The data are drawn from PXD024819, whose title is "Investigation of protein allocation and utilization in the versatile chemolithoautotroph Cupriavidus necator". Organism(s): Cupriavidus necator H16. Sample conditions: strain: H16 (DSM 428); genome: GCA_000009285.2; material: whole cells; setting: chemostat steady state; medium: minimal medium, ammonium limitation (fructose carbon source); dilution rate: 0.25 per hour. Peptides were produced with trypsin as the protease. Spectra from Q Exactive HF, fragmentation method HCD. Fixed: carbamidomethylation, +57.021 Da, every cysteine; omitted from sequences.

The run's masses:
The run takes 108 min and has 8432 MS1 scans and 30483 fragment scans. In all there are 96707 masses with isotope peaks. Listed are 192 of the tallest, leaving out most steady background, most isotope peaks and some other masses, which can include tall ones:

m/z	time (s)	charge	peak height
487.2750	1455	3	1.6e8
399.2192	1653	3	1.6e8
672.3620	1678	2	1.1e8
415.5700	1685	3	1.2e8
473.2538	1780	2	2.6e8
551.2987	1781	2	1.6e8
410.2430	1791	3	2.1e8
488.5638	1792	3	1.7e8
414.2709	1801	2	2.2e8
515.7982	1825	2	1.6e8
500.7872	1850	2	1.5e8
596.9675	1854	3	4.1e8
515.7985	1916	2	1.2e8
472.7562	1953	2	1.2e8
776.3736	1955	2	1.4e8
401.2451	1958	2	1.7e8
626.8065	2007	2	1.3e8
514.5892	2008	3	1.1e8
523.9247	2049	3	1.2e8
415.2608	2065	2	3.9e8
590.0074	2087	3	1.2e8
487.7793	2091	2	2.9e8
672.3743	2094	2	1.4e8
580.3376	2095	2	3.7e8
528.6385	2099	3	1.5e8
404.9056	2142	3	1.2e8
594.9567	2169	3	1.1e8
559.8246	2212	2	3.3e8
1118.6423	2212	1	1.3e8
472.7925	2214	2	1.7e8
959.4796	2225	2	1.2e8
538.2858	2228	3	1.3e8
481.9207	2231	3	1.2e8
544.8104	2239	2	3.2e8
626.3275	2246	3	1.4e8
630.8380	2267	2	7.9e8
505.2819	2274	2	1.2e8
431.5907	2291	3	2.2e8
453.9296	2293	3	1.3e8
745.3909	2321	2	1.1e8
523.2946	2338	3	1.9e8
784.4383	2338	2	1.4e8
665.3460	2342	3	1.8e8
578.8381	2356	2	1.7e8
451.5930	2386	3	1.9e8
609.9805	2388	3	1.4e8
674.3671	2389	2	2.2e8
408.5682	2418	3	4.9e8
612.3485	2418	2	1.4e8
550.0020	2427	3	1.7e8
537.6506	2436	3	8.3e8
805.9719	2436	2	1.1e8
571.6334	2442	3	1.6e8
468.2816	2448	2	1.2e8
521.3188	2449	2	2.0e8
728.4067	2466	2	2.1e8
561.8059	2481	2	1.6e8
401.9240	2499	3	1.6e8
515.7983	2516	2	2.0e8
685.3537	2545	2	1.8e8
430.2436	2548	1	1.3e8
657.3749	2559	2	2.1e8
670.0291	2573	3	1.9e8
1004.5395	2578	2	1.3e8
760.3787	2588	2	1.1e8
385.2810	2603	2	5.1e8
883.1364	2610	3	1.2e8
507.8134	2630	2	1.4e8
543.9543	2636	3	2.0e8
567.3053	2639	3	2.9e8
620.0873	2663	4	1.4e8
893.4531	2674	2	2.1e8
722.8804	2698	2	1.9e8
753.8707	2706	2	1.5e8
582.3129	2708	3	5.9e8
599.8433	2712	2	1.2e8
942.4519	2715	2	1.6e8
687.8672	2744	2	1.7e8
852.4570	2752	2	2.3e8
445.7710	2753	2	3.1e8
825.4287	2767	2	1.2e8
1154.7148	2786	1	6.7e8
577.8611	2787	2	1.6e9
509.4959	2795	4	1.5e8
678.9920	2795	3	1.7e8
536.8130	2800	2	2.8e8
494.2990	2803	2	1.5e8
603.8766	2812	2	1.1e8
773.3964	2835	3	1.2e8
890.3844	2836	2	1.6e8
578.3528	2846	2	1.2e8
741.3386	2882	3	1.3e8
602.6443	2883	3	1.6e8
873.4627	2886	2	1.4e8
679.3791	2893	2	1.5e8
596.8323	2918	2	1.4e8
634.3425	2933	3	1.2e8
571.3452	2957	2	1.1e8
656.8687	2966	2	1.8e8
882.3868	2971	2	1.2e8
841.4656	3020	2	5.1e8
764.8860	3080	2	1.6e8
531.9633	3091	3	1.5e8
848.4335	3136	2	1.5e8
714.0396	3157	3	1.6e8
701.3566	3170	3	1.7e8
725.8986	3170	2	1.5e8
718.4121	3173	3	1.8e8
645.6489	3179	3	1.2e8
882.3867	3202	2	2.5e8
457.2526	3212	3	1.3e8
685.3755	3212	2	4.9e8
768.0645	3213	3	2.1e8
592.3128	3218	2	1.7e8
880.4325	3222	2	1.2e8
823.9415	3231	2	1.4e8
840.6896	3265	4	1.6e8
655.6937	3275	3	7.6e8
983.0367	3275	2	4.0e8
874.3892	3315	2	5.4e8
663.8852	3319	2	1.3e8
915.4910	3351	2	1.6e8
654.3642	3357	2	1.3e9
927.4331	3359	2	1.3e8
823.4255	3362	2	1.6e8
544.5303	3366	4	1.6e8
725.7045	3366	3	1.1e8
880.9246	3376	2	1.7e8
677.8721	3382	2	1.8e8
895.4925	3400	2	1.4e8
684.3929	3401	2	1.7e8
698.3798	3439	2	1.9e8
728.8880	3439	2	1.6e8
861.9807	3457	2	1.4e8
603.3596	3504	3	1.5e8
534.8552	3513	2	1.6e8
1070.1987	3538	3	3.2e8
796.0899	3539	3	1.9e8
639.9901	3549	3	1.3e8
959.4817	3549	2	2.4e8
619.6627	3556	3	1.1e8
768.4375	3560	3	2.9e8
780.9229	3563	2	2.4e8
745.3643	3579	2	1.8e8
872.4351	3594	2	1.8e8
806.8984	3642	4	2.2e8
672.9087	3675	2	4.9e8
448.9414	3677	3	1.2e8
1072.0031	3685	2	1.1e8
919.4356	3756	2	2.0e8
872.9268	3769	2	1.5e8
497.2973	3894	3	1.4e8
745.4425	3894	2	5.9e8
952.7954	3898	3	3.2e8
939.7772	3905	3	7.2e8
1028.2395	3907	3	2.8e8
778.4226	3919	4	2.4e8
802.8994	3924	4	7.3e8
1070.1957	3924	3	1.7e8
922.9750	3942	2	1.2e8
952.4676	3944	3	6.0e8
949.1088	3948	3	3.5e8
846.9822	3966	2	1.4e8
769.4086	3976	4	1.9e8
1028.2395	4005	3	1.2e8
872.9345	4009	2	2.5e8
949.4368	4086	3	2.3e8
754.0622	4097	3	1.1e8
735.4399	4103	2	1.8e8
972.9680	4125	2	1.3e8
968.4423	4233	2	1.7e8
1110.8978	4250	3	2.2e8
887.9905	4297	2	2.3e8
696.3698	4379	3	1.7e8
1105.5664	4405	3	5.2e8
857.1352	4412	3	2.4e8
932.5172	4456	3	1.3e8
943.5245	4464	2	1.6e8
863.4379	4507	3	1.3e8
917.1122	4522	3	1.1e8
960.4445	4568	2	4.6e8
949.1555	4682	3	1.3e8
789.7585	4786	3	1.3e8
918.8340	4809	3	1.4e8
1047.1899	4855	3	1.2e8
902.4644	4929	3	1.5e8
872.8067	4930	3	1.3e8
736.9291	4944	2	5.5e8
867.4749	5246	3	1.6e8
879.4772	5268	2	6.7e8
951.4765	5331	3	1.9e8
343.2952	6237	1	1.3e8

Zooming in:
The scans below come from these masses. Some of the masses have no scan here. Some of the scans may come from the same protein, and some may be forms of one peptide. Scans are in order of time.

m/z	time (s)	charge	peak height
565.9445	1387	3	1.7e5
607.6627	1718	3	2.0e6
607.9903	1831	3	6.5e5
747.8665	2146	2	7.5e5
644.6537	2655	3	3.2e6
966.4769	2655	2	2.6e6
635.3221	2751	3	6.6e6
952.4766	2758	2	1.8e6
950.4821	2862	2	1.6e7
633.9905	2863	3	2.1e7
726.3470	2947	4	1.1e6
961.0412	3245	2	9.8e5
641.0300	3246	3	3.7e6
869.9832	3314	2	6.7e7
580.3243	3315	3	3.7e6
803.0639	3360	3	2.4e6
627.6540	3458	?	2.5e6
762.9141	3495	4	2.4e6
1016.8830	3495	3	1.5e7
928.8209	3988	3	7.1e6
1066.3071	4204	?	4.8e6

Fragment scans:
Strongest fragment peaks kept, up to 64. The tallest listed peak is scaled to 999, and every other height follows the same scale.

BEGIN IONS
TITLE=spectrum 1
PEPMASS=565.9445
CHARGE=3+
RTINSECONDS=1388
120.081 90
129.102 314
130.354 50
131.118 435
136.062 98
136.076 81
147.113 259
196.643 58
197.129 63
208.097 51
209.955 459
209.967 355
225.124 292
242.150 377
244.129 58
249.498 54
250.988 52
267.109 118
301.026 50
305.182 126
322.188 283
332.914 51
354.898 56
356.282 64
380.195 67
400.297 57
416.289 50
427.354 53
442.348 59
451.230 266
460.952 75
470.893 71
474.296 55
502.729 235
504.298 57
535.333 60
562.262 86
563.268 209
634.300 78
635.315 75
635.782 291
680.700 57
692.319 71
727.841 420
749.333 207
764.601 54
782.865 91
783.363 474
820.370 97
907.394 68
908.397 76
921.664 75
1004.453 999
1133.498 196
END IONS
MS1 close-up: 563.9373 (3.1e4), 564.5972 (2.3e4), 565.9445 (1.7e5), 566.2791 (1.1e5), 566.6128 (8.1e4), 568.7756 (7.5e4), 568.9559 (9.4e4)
Matched peaks:
129.102: y1-H2O
147.113: y1
225.124: b2-NH3
242.150: b2
267.109: HE internal
305.182: y3
322.188: ALH internal
380.195: LHE internal
451.230: ALHE internal
502.729: y10^2
563.268: y5
634.300: y6
635.782: y12^2
692.319: y13^2
727.841: y14^2
749.333: y7
782.865: y15-H2O^2
783.363: y15-NH3^2
820.370: y8
907.394: y9
908.397: y9+i
1004.453: y10
1133.498: y11
Possible peptides:
  LQALHEPSADAEESAK: very strong
Source protein: Bifunctional glutamine synthetase adenylyltransferase/adenylyl-removing enzyme (glnE, A0AAE5ZF53)

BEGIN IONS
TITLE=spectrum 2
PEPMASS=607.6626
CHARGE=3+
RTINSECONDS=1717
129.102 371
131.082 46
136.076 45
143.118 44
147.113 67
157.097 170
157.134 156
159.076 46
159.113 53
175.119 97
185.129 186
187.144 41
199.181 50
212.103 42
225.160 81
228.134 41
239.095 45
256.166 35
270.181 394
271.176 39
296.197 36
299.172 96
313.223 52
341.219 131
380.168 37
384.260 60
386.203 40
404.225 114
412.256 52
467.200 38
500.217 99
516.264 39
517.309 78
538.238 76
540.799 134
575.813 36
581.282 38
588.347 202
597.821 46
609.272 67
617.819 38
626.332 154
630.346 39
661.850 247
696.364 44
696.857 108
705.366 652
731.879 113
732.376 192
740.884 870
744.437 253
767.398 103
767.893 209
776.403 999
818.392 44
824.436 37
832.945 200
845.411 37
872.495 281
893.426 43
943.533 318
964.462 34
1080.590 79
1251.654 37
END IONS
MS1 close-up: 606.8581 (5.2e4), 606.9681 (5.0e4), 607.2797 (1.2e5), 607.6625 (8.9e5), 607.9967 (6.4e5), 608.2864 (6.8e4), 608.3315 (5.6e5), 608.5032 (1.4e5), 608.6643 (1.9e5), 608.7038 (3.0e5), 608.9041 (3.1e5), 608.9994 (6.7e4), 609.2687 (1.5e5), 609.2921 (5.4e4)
Matched peaks:
129.102: a2
131.082: AS-CO internal
157.097: b2
157.134: IA-CO internal
159.076: AS internal
175.119: y1
185.129: IA internal
228.134: GVA internal
256.166: IAA internal
270.181: b3
313.223: a4
341.219: b4
380.168: AGNH internal
384.260: a5
404.225: y4
412.256: b5
517.309: y5
540.799: y11^2
588.347: y6
597.821: y12^2
617.819: y13-NH3^2
626.332: y13^2
661.850: y14^2
696.364: y15-H2O^2
696.857: y15-NH3^2
705.366: y15^2
731.879: y16-H2O^2
732.376: y16-NH3^2
740.884: y16^2
744.437: y8
767.398: y17-H2O^2
767.893: y17-NH3^2
776.403: y17^2
824.436: y18-NH3^2
832.945: y18^2
872.495: y9
943.533: y10
1080.590: y11
1251.654: y13
Possible peptides:
  GVIAASAGNHAQGVALSAAR: very strong
Source protein: L-threonine dehydratase (ilvA, Q0KEJ4)

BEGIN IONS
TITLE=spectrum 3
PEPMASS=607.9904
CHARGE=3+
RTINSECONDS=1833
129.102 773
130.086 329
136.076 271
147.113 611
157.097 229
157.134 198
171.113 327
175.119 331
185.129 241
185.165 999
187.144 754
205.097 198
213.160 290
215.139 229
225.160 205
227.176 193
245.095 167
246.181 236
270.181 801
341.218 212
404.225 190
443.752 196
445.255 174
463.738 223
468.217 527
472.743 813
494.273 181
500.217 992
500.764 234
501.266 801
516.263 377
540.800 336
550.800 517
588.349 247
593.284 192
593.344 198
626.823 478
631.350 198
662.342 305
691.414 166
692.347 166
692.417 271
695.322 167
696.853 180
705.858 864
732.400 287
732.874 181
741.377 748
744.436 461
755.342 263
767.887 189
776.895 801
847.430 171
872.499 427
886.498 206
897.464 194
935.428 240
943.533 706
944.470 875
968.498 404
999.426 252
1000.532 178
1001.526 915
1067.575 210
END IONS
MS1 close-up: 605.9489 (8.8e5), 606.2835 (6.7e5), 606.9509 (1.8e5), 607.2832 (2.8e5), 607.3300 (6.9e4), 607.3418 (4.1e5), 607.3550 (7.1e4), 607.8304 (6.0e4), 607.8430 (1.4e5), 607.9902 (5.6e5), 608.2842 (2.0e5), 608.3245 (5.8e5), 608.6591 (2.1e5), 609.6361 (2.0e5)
Against scan 2, this peptide measures about 0.98 Da heavier. The peaks in common include scan 2's b4, y1, y4, y6, y8, y9, y10 and y11^2. Shifted by that mass, divided by the ion's charge: that scan's y13^2 to 626.823, y14^2 to 662.342, y15^2 to 705.858, y16^2 to 741.377, y17^2 to 776.895.
Matched peaks:
129.102: a2
157.097: b2
175.119: y1
270.181: b3
341.218: b4
404.225: y4
540.800: y11^2
588.349: y6
626.823: y13^2
662.342: y14^2
696.853: y15-H2O^2
705.858: y15^2
741.377: y16^2
744.436: y8
767.887: y17-H2O^2
776.895: y17^2
872.499: y9
943.533: y10
Possible peptides:
  GVIAASAGN[+0.9840]HAQGVALSAAR: strong
Source protein: L-threonine dehydratase (ilvA, Q0KEJ4)

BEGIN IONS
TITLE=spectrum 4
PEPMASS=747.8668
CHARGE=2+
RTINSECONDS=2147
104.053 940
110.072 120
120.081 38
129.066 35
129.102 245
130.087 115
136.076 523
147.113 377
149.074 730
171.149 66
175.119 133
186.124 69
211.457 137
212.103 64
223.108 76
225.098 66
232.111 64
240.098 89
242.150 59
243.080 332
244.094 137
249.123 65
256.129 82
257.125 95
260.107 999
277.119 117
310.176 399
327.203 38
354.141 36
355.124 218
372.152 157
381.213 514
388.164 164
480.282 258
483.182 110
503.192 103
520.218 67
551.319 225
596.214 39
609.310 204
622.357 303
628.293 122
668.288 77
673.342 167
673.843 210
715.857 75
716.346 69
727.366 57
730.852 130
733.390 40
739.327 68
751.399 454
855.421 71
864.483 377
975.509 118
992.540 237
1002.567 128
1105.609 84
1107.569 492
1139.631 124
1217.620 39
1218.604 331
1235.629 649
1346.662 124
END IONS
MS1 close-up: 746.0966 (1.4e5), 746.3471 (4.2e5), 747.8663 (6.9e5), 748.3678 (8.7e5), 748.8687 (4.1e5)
Matched peaks:
104.053: imm. M
129.102: y1-H2O
130.087: y1-NH3
136.076: imm. Y
147.113: y1
232.111: a2
242.150: QL internal
243.080: b2-NH3
244.094: QD internal
257.125: QQ internal
260.107: b2
310.176: y2
372.152: QQD internal
381.213: y3
388.164: b3
480.282: y4
503.192: b4
551.319: y5
609.310: y11-H2O^2
622.357: y6
673.342: y12-H2O^2
673.843: y12-H2O^2+i
733.390: y7-H2O
751.399: y7
864.483: y8
975.509: y9-NH3
992.540: y9
1107.569: y10
1217.620: y11-H2O
1218.604: y11-NH3
1235.629: y11
1346.662: y12-NH3
Possible peptides:
  MQQDQLEAAVAYK: very strong
Source protein: Rubredoxin (H16_B2070, Q0JZH2)

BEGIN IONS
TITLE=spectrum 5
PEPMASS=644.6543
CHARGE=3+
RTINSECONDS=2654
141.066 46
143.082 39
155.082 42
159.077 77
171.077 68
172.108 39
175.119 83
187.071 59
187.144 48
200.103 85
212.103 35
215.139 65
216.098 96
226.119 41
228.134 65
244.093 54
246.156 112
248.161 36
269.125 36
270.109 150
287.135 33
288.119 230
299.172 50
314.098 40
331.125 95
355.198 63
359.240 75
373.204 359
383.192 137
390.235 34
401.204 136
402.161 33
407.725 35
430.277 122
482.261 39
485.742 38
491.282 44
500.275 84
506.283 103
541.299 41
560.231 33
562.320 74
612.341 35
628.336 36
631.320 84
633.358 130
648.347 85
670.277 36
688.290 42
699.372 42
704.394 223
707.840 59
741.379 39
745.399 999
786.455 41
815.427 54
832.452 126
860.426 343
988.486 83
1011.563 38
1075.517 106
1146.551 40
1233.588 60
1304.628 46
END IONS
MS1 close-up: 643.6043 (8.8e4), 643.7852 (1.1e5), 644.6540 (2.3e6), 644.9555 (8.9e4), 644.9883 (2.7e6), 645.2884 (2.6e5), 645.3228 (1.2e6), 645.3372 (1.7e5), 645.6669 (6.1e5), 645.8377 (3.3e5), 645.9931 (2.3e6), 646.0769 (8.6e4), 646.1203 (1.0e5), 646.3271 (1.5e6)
Matched peaks:
159.077: a2
172.108: QA-CO internal
175.119: y1
187.071: b2
187.144: TL-CO internal
200.103: QA internal
215.139: TL internal
216.098: SQ internal
228.134: VQ internal
244.093: QD internal
246.156: y2
269.125: QAS-H2O internal
270.109: b3-H2O
287.135: QAS internal
288.119: b3
299.172: VQA internal
331.125: SQD internal
359.240: y3
373.204: y6^2
383.192: b4-H2O
401.204: b4
402.161: ASQD internal
430.277: y4
482.261: b5-H2O
485.742: y8-H2O^2
500.275: b5
628.336: b6
631.320: y5-NH3
648.347: y5
699.372: b7
707.840: y13-H2O^2
745.399: y6
860.426: y7
988.486: y8
1075.517: y9
1146.551: y10
1233.588: y11
1304.628: y12
Possible peptides:
  ADTLVQASASQDPW[+31.9898]AIAR: strong
Source protein: ABC transporter (frcB, Q0K137)

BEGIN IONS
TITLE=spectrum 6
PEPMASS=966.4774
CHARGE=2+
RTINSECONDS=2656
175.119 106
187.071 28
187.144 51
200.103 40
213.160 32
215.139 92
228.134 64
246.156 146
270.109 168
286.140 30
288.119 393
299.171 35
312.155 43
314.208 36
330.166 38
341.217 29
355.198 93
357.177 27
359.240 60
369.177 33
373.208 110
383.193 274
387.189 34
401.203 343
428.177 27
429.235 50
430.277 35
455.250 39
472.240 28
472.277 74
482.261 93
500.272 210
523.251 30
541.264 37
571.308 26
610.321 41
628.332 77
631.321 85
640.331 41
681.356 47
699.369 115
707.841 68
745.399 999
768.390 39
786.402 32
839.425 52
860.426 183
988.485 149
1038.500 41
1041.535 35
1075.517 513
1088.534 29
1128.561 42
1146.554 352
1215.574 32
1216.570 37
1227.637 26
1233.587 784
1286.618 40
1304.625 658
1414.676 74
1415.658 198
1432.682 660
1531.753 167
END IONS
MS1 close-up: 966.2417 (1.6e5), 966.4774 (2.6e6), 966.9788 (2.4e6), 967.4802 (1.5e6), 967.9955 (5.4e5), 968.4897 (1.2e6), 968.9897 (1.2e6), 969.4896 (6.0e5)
The same neutral mass as scan 5, in a different charge state and at about the same time. The peaks in common include scan 5's y4, y6, y7, y8, y9, y10, y11 and y12.
Matched peaks:
175.119: y1
187.071: b2
187.144: TL-CO internal
200.103: QA internal
213.160: LV internal
215.139: TL internal
228.134: VQ internal
246.156: y2
270.109: b3-H2O
288.119: b3
299.171: VQA internal
312.155: DTL-H2O internal
314.208: TLV internal
330.166: DTL internal
341.217: LVQ internal
359.240: y3
373.208: a4
383.193: b4-H2O
401.203: b4
428.177: SQDP internal
429.235: DTLV internal
430.277: y4
472.277: a5
482.261: b5-H2O
500.272: b5
610.321: b6-H2O
628.332: b6
631.321: y5-NH3
681.356: b7-H2O
699.369: b7
707.841: y13-H2O^2
745.399: y6
768.390: b8-H2O
786.402: b8
839.425: b9-H2O
860.426: y7
988.485: y8
1075.517: y9
1146.554: y10
1215.574: y11-H2O
1216.570: y11-NH3
1233.587: y11
1286.618: y12-H2O
1304.625: y12
1414.676: y13-H2O
1415.658: y13-NH3
1432.682: y13
1531.753: y14
Possible peptides:
  ADTLVQASASQDPW[+31.9898]AIAR: strong
Source protein: ABC transporter (frcB, Q0K137)

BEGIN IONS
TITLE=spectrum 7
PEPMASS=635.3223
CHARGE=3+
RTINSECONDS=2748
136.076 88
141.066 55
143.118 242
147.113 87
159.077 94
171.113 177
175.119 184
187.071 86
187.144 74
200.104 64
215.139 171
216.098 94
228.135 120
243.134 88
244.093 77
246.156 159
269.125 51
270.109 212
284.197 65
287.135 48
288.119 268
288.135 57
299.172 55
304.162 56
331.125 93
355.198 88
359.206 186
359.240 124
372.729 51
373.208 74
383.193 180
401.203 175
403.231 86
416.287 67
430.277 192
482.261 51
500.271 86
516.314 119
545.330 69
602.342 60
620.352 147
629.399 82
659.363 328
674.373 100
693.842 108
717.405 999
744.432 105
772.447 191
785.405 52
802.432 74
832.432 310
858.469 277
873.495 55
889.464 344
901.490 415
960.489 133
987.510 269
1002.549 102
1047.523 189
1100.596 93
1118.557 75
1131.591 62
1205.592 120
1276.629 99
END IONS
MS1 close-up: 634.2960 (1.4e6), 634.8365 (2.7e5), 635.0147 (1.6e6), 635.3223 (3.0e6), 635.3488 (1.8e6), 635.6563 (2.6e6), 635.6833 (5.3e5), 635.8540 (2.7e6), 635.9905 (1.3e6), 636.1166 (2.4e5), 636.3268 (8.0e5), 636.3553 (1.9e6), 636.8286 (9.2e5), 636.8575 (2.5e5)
Compared with scan 6, the neutral mass is about 28.00 Da lighter. Shared peaks include that scan's b2, b3, b4, b5, y1, y2, y3 and y4. Moved by the same mass: that scan's y6 to 717.405, y7 to 832.432, y8 to 960.489, y9 to 1047.523, y10 to 1118.557.
Matched peaks:
159.077: a2
175.119: y1
187.071: b2
187.144: TL-CO internal
200.104: QA internal
215.139: TL internal
216.098: SQ internal
228.135: VQ internal
244.093: QD internal
246.156: y2
269.125: QAS-H2O internal
270.109: b3-H2O
287.135: QAS internal
288.119: b3
288.135: PW[+3.9949] internal
299.172: VQA internal
331.125: SQD internal
359.206: y6^2
359.240: y3
373.208: a4
383.193: b4-H2O
401.203: b4
430.277: y4
482.261: b5-H2O
500.271: b5
620.352: y5
693.842: y13-H2O^2
717.405: y6
832.432: y7
960.489: y8
1047.523: y9
1118.557: y10
1205.592: y11
1276.629: y12
Possible peptides:
  ADTLVQASASQDPW[+3.9949]AIAR: strong
Source protein: ABC transporter (frcB, Q0K137)

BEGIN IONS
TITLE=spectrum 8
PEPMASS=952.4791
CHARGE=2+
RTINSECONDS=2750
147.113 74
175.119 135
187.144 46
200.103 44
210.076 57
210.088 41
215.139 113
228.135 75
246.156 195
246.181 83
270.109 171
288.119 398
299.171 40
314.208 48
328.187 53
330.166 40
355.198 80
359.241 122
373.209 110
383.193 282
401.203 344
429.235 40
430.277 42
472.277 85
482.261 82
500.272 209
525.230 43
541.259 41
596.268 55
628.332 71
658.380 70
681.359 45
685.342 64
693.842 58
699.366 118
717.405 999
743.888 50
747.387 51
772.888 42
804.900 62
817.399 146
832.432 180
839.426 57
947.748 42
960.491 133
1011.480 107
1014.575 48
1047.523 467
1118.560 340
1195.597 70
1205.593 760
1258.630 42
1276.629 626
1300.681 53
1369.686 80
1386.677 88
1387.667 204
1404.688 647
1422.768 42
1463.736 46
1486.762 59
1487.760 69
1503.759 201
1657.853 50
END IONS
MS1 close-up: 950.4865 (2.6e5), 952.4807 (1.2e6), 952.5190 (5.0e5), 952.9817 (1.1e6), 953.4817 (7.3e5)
The same neutral mass as scan 7, at another charge and at about the same time. Recurring here: scan 7's y4, y6, y7, y8, y9, y10, y11 and y12.
Matched peaks:
175.119: y1
187.144: TL-CO internal
200.103: QA internal
215.139: TL internal
228.135: VQ internal
246.156: y2
270.109: b3-H2O
288.119: b3
299.171: VQA internal
314.208: TLV internal
330.166: DTL internal
359.241: y3
373.209: a4
383.193: b4-H2O
401.203: b4
429.235: DTLV internal
430.277: y4
472.277: a5
482.261: b5-H2O
500.272: b5
628.332: b6
681.359: b7-H2O
693.842: y13-H2O^2
699.366: b7
717.405: y6
832.432: y7
839.426: b9-H2O
960.491: y8
1047.523: y9
1118.560: y10
1205.593: y11
1258.630: y12-H2O
1276.629: y12
1386.677: y13-H2O
1387.667: y13-NH3
1404.688: y13
1503.759: y14
Possible peptides:
  ADTLVQASASQDPW[+3.9949]AIAR: strong
Source protein: ABC transporter (frcB, Q0K137)

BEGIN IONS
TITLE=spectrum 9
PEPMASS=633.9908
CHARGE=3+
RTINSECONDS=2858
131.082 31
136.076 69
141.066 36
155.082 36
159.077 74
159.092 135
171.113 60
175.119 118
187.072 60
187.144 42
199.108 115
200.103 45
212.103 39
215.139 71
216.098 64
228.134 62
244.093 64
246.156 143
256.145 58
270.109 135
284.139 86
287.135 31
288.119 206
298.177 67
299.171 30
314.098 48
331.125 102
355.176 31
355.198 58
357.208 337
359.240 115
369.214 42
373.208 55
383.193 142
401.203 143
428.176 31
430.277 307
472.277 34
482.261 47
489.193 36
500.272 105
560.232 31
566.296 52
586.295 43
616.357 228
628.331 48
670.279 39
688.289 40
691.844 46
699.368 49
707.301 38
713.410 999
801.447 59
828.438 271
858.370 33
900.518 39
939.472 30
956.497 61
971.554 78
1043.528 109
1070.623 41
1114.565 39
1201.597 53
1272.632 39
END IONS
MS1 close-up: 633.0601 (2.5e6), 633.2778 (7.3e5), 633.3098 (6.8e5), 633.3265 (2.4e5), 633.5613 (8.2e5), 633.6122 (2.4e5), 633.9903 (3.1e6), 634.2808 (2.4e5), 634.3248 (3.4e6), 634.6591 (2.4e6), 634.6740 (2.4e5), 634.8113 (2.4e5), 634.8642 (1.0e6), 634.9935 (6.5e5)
Relative to scan 8, this peptide measures about 3.99 Da lighter. Recurring here: that scan's b4, b5, b6, b7, y1, y2, y3 and y4. Shifted by that mass: that scan's y6 to 713.410, y7 to 828.438, y8 to 956.497, y9 to 1043.528, y10 to 1114.565.
Matched peaks:
159.077: a2
159.092: imm. W
175.119: y1
187.072: b2
187.144: TL-CO internal
200.103: QA internal
215.139: TL internal
216.098: SQ internal
228.134: VQ internal
244.093: QD internal
246.156: y2
256.145: PW-CO internal
270.109: b3-H2O
284.139: PW internal
287.135: QAS internal
288.119: b3
299.171: VQA internal
331.125: SQD internal
355.176: PWA internal
357.208: y6^2
359.240: y3
373.208: a4
383.193: b4-H2O
401.203: b4
428.176: SQDP internal
430.277: y4
472.277: a5
482.261: b5-H2O
500.272: b5
616.357: y5
628.331: b6
691.844: y13-H2O^2
699.368: b7
713.410: y6
828.438: y7
939.472: y8-NH3
956.497: y8
1043.528: y9
1114.565: y10
1201.597: y11
1272.632: y12
Possible peptides:
  ADTLVQASASQDPWAIAR: very strong
Source protein: ABC transporter (frcB, Q0K137)

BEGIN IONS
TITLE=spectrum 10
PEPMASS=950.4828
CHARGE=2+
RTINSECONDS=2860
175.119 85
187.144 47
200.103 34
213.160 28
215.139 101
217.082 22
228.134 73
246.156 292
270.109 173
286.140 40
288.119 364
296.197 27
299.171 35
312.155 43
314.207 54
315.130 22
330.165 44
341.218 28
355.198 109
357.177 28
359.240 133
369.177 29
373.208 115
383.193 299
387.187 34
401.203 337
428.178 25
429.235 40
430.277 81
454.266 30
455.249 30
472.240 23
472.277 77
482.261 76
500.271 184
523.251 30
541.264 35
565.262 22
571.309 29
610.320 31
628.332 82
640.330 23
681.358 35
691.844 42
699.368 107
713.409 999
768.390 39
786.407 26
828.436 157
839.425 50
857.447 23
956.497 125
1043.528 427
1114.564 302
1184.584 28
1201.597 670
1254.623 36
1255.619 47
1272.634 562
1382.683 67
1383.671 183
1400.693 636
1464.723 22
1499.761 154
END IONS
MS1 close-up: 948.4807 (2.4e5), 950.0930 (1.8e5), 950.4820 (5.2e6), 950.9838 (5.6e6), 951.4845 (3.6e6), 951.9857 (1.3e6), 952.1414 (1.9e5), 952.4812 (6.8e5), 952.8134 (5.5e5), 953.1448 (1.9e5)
The same neutral mass as scan 9, in a different charge state and at about the same time. The peaks in common include scan 9's y4, y6, y7, y8, y9, y10, y11 and y12.
Matched peaks:
175.119: y1
187.144: TL-CO internal
200.103: QA internal
213.160: LV internal
215.139: TL internal
217.082: DT internal
228.134: VQ internal
246.156: y2
270.109: b3-H2O
288.119: b3
296.197: TLV-H2O internal
299.171: VQA internal
312.155: DTL-H2O internal
314.207: TLV internal
330.165: DTL internal
341.218: LVQ internal
359.240: y3
373.208: a4
383.193: b4-H2O
401.203: b4
428.178: SQDP internal
429.235: DTLV internal
430.277: y4
472.277: a5
482.261: b5-H2O
500.271: b5
610.320: b6-H2O
628.332: b6
681.358: b7-H2O
691.844: y13-H2O^2
699.368: b7
713.409: y6
768.390: b8-H2O
786.407: b8
828.436: y7
839.425: b9-H2O
956.497: y8
1043.528: y9
1114.564: y10
1201.597: y11
1254.623: y12-H2O
1255.619: y12-H2O+i
1272.634: y12
1382.683: y13-H2O
1383.671: y13-NH3
1400.693: y13
1499.761: y14
Possible peptides:
  ADTLVQASASQDPWAIAR: very strong
Source protein: ABC transporter (frcB, Q0K137)

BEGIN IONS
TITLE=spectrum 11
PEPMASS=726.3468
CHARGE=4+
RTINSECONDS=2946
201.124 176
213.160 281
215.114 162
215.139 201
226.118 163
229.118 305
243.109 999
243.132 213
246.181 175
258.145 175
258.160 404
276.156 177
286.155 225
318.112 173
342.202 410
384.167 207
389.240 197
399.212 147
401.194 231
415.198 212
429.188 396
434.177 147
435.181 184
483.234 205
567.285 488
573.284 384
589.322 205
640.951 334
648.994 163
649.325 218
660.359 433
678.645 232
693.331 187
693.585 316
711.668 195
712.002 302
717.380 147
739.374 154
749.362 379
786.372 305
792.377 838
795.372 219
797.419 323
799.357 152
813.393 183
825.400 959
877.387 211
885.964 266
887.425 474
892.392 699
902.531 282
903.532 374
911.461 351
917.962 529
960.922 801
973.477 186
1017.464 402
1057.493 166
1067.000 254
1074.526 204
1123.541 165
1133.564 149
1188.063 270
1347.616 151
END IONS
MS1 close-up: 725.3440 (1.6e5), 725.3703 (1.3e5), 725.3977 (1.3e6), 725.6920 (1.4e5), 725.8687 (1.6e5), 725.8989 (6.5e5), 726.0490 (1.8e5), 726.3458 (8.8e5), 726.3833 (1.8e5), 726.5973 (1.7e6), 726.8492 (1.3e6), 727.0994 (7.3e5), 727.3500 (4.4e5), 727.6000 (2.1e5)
Matched peaks:
201.124: VE-CO internal
213.160: IV internal
215.114: a3
215.139: EI-CO internal
229.118: VE internal
243.109: b3
243.132: EI internal
258.145: y2-H2O
276.156: y2
286.155: y5-H2O^2
342.202: VEI internal
389.240: y3
399.212: y7^2
401.194: a4
415.198: WVE internal
429.188: b4
573.284: y10^2
589.322: y5
640.951: y17^3
660.359: y6
678.645: y18^3
711.668: y19^3
712.002: y19^3+i
749.362: y20^3
792.377: y21^3
797.419: y7
799.357: y14^2
825.400: y22^3
887.425: y23^3
892.392: y16^2
911.461: y8
960.922: y17^2
1017.464: y18^2
1057.493: y9-NH3
1067.000: y19^2
1074.526: y9
1123.541: y20^2
1188.063: y21^2
1347.616: y12
Possible peptides:
  GGQWVEIVLHGESYSDAYNHAAELEK: very strong
Source protein: L-threonine dehydratase (ilvA, Q0KEJ4)

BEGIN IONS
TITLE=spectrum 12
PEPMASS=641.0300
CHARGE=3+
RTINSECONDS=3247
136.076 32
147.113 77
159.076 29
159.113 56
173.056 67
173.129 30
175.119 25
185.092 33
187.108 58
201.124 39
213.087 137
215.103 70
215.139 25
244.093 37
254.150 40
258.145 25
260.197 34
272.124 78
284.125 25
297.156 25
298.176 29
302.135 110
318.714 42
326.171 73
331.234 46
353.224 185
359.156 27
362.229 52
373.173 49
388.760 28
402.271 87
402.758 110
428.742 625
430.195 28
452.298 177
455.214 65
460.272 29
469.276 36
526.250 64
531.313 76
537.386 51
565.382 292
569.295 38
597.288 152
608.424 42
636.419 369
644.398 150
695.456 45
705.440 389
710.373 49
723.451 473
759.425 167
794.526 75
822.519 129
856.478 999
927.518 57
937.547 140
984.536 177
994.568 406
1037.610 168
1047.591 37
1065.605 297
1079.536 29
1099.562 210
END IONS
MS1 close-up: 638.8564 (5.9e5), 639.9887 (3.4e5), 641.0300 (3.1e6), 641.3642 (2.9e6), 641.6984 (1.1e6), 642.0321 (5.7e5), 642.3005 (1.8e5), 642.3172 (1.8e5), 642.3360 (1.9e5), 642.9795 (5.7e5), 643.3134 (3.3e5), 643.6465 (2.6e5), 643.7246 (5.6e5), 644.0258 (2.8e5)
Matched peaks:
147.113: y1
159.076: AS internal
159.113: SV-CO internal
173.056: DG internal
185.092: PD-CO internal
187.108: SV internal
213.087: PD internal
215.103: VD internal
244.093: DGA internal
258.145: ASV internal
260.197: y2
272.124: VDG internal
284.125: APD internal
302.135: SVD internal
318.714: b6^2
326.171: PDI internal
331.234: y3
359.156: SVDG internal
362.229: b7^2
373.173: ASVD internal
402.271: y4
402.758: b8-H2O^2
428.742: y8^2
452.298: b4
455.214: PDIE internal
460.272: b9-H2O^2
469.276: b9^2
526.250: PDIEA internal
531.313: y5
537.386: a5
565.382: b5
597.288: PDIEAA internal
608.424: a6
636.419: b6
644.398: y6
695.456: a7
705.440: b7-H2O
723.451: b7
759.425: y7
794.526: a8
822.519: b8
856.478: y8
927.518: y9
937.547: b9
984.536: y10
994.568: b10
1037.610: a11
1047.591: b11-H2O
1065.605: b11
1099.562: y11
Possible peptides:
  [+26.0157]-RGIVIASVDGAPDIEAALK: strong
Source protein: ABC transporter (frcB, Q0K137)

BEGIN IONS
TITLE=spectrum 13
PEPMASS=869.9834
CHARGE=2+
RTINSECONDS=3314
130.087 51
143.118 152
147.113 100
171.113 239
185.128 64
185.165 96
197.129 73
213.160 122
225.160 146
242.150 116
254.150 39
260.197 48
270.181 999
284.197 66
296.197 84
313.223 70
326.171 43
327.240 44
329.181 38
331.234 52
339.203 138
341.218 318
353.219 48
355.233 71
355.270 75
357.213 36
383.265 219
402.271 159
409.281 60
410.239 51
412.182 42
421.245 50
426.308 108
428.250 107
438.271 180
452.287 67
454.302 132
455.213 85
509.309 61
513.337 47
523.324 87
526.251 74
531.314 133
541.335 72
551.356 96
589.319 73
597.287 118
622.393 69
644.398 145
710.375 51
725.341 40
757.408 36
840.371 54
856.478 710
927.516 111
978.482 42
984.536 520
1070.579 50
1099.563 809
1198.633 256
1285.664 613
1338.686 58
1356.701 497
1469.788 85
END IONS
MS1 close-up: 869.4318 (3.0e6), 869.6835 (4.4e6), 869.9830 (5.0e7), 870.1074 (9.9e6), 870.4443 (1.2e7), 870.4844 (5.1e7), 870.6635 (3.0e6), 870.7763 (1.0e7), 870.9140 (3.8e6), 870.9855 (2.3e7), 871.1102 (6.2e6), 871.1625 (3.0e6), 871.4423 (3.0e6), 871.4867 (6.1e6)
Relative to scan 12, this peptide measures about 182.12 Da lighter. Recurring here: that scan's y3, y4, y5, y6, y8, y9, y10 and y11. Moved by the same mass: that scan's b4 to 270.181 (b3 here), b5 to 383.265 (b4 here), b6 to 454.302 (b5 here), b7 to 541.335 (b6 here).
Matched peaks:
130.087: y1-NH3
143.118: a2
147.113: y1
171.113: b2
185.128: IA internal
185.165: IV-CO internal
213.160: IV internal
260.197: y2
270.181: b3
284.197: VIA internal
313.223: y3-H2O
326.171: PDI internal
331.234: y3
355.270: a4
383.265: b4
402.271: y4
426.308: a5
454.302: b5
455.213: PDIE internal
513.337: a6
523.324: b6-H2O
526.251: PDIEA internal
531.314: y5
541.335: b6
597.287: PDIEAA internal
622.393: b7-H2O
644.398: y6
856.478: y8
927.516: y9
984.536: y10
1099.563: y11
1198.633: y12
1285.664: y13
1338.686: y14-H2O
1356.701: y14
1469.788: y15
Possible peptides:
  GIVIASVDGAPDIEAALK: very strong
Source protein: ABC transporter (frcB, Q0K137)

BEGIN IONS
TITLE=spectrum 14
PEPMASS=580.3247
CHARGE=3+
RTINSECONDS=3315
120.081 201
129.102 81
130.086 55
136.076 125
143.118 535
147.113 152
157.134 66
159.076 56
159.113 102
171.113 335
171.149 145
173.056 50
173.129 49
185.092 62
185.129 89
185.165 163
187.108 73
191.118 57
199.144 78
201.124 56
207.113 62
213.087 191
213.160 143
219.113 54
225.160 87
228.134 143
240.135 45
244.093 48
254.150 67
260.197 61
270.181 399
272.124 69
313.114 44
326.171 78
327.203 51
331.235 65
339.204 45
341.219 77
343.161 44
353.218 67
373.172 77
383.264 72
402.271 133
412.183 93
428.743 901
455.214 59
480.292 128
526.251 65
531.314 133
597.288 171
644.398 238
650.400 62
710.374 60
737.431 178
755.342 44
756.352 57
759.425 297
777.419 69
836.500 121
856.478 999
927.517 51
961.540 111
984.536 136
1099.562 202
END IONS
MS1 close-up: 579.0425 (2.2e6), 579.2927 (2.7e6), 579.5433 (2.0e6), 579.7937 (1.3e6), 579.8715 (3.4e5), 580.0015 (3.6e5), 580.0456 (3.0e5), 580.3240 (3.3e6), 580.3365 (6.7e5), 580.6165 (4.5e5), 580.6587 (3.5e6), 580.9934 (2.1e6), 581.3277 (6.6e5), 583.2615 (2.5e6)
Same neutral mass as scan 13, in a different charge state and at about the same time. The peaks in common include that scan's y3, y4, y5, y6, y8, y9, y10 and y11.
Matched peaks:
129.102: y1-H2O
130.086: y1-NH3
143.118: a2
147.113: y1
157.134: IA-CO internal
159.076: AS internal
159.113: SV-CO internal
171.113: b2
173.056: DG internal
185.092: PD-CO internal
185.129: IA internal
185.165: IV-CO internal
187.108: SV internal
213.087: PD internal
213.160: IV internal
244.093: DGA internal
260.197: y2
270.181: b3
272.124: VDG internal
326.171: PDI internal
331.235: y3
343.161: VDGA internal
373.172: ASVD internal
383.264: b4
402.271: y4
428.743: y8^2
455.214: PDIE internal
526.251: PDIEA internal
531.314: y5
597.288: PDIEAA internal
644.398: y6
759.425: y7
856.478: y8
927.517: y9
984.536: y10
1099.562: y11
Possible peptides:
  GIVIASVDGAPDIEAALK: very strong
Source protein: ABC transporter (frcB, Q0K137)

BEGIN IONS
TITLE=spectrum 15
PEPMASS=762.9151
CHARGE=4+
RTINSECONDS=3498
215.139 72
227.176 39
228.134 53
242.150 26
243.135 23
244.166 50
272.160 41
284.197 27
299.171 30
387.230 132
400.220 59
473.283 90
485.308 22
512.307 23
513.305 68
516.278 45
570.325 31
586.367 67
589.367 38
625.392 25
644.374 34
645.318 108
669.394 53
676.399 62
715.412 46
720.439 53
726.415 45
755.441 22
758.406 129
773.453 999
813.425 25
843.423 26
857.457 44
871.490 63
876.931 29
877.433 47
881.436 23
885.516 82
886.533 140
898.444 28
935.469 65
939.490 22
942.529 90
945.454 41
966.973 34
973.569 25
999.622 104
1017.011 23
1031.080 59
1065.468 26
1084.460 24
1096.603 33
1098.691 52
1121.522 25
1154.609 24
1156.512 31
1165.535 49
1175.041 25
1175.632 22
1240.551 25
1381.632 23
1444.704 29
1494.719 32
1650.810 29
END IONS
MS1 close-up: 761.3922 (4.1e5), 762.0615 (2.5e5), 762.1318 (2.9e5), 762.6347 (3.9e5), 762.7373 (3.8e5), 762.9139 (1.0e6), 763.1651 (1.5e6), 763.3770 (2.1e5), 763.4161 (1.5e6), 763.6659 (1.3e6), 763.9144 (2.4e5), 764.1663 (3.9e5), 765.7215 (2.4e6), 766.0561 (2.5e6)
Matched peaks:
215.139: TL internal
227.176: LL internal
228.134: VQ internal
242.150: QL internal
244.166: a3
272.160: b3
299.171: AVQ internal
387.230: y7^2
400.220: b4
485.308: a5
513.305: b5
570.325: b6
589.367: y5
669.394: b7
676.399: y6
726.415: b8
755.441: y7-H2O
758.406: prec-H2O^4
773.453: y7
857.457: b9
876.931: b17^2
877.433: b17^2+i
886.533: y8
966.973: b19-H2O^2
973.569: y18^2
999.622: y9
1017.011: b20-NH3^2
1031.080: y19^2
1096.603: y20^2
1098.691: y10
1444.704: b14
Possible peptides:
  TAVQLGVGMMN[+0.9840]GQRPPNPTVLLPSTLVTR: very strong
Source protein: ABC transporter (frcB, Q0K137)

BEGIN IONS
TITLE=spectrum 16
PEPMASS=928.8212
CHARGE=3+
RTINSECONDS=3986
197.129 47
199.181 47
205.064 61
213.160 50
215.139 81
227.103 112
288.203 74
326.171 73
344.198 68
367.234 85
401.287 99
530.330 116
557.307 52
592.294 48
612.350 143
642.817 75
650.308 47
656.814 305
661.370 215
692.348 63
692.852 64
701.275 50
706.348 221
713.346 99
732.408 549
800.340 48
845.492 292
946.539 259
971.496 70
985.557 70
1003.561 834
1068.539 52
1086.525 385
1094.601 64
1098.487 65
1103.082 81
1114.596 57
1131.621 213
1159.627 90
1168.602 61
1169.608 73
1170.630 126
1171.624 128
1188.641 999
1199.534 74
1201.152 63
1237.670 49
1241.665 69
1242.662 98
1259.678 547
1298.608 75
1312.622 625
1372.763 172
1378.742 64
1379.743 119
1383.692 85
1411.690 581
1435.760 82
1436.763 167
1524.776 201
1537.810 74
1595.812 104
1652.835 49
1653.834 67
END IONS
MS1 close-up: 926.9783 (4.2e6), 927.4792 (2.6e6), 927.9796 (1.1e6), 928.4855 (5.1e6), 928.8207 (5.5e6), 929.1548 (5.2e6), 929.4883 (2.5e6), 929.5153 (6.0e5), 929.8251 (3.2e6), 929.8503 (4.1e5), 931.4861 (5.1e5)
Matched peaks:
197.129: b2-H2O
213.160: VI internal
215.139: b2
227.103: PE internal
288.203: y2
326.171: PEV internal
344.198: b3-H2O
401.287: y3
530.330: y4
557.307: y10-H2O^2
592.294: b10^2
612.350: b5
656.814: b11^2
661.370: y5
701.275: PFDDPE internal
706.348: b12^2
732.408: y6
845.492: y7
946.539: y8
971.496: b8
985.557: y9-H2O
1003.561: y9
1086.525: b9
1114.596: y10-NH3
1131.621: y10
1170.630: y11-H2O
1171.624: y11-NH3
1188.641: y11
1241.665: y12-H2O
1242.662: y12-NH3
1259.678: y12
1312.622: b11
1372.763: y13
1383.692: a12
1411.690: b12
1524.776: b13
1595.812: b14
1652.835: b15
1653.834: b15+i
Possible peptides:
  LTFIHPFDDPEVIAGQGTIAMEILR isolated at M+1: very strong
Source protein: L-threonine dehydratase (ilvA, Q0KEJ4)

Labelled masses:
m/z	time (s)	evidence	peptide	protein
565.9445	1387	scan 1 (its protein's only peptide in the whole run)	LQALHEPSADAEESAK	glnE (rests on one peptide)
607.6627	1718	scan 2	GVIAASAGNHAQGVALSAAR	ilvA
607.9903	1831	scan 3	GVIAASAGN[+0.9840]HAQGVALSAAR	ilvA
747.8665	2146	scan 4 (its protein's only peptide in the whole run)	MQQDQLEAAVAYK	Rubredoxin (Q0JZH2) (rests on one peptide)
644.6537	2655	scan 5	ADTLVQASASQDPW[+31.9898]AIAR	frcB
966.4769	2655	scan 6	ADTLVQASASQDPW[+31.9898]AIAR	frcB
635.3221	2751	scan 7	ADTLVQASASQDPW[+3.9949]AIAR	frcB
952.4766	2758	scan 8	ADTLVQASASQDPW[+3.9949]AIAR	frcB
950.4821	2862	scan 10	ADTLVQASASQDPWAIAR	frcB
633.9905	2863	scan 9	ADTLVQASASQDPWAIAR	frcB
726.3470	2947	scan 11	GGQWVEIVLHGESYSDAYNHAAELEK	ilvA
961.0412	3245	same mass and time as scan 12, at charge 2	[+26.0157]-RGIVIASVDGAPDIEAALK	frcB
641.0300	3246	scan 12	[+26.0157]-RGIVIASVDGAPDIEAALK	frcB
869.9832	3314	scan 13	GIVIASVDGAPDIEAALK	frcB
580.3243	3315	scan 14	GIVIASVDGAPDIEAALK	frcB
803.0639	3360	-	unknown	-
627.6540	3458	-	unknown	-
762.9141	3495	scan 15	TAVQLGVGMMN[+0.9840]GQRPPNPTVLLPSTLVTR	frcB
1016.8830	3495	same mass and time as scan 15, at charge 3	TAVQLGVGMMN[+0.9840]GQRPPNPTVLLPSTLVTR	frcB
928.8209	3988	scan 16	LTFIHPFDDPEVIAGQGTIAMEILR isolated at M+1	ilvA
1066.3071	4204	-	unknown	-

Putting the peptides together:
- Scans 2, 3, 11 and 16: 3 peptides of L-threonine dehydratase (ilvA, Q0KEJ4). These scans cover residues 76-95, 120-145 and 149-173 of its 512 residues.
- Scans 5, 6, 7, 8, 9, 10, 12, 13, 14 and 15: 4 peptides of ABC transporter (frcB, Q0K137). These scans cover residues 250-315 of its 328 residues.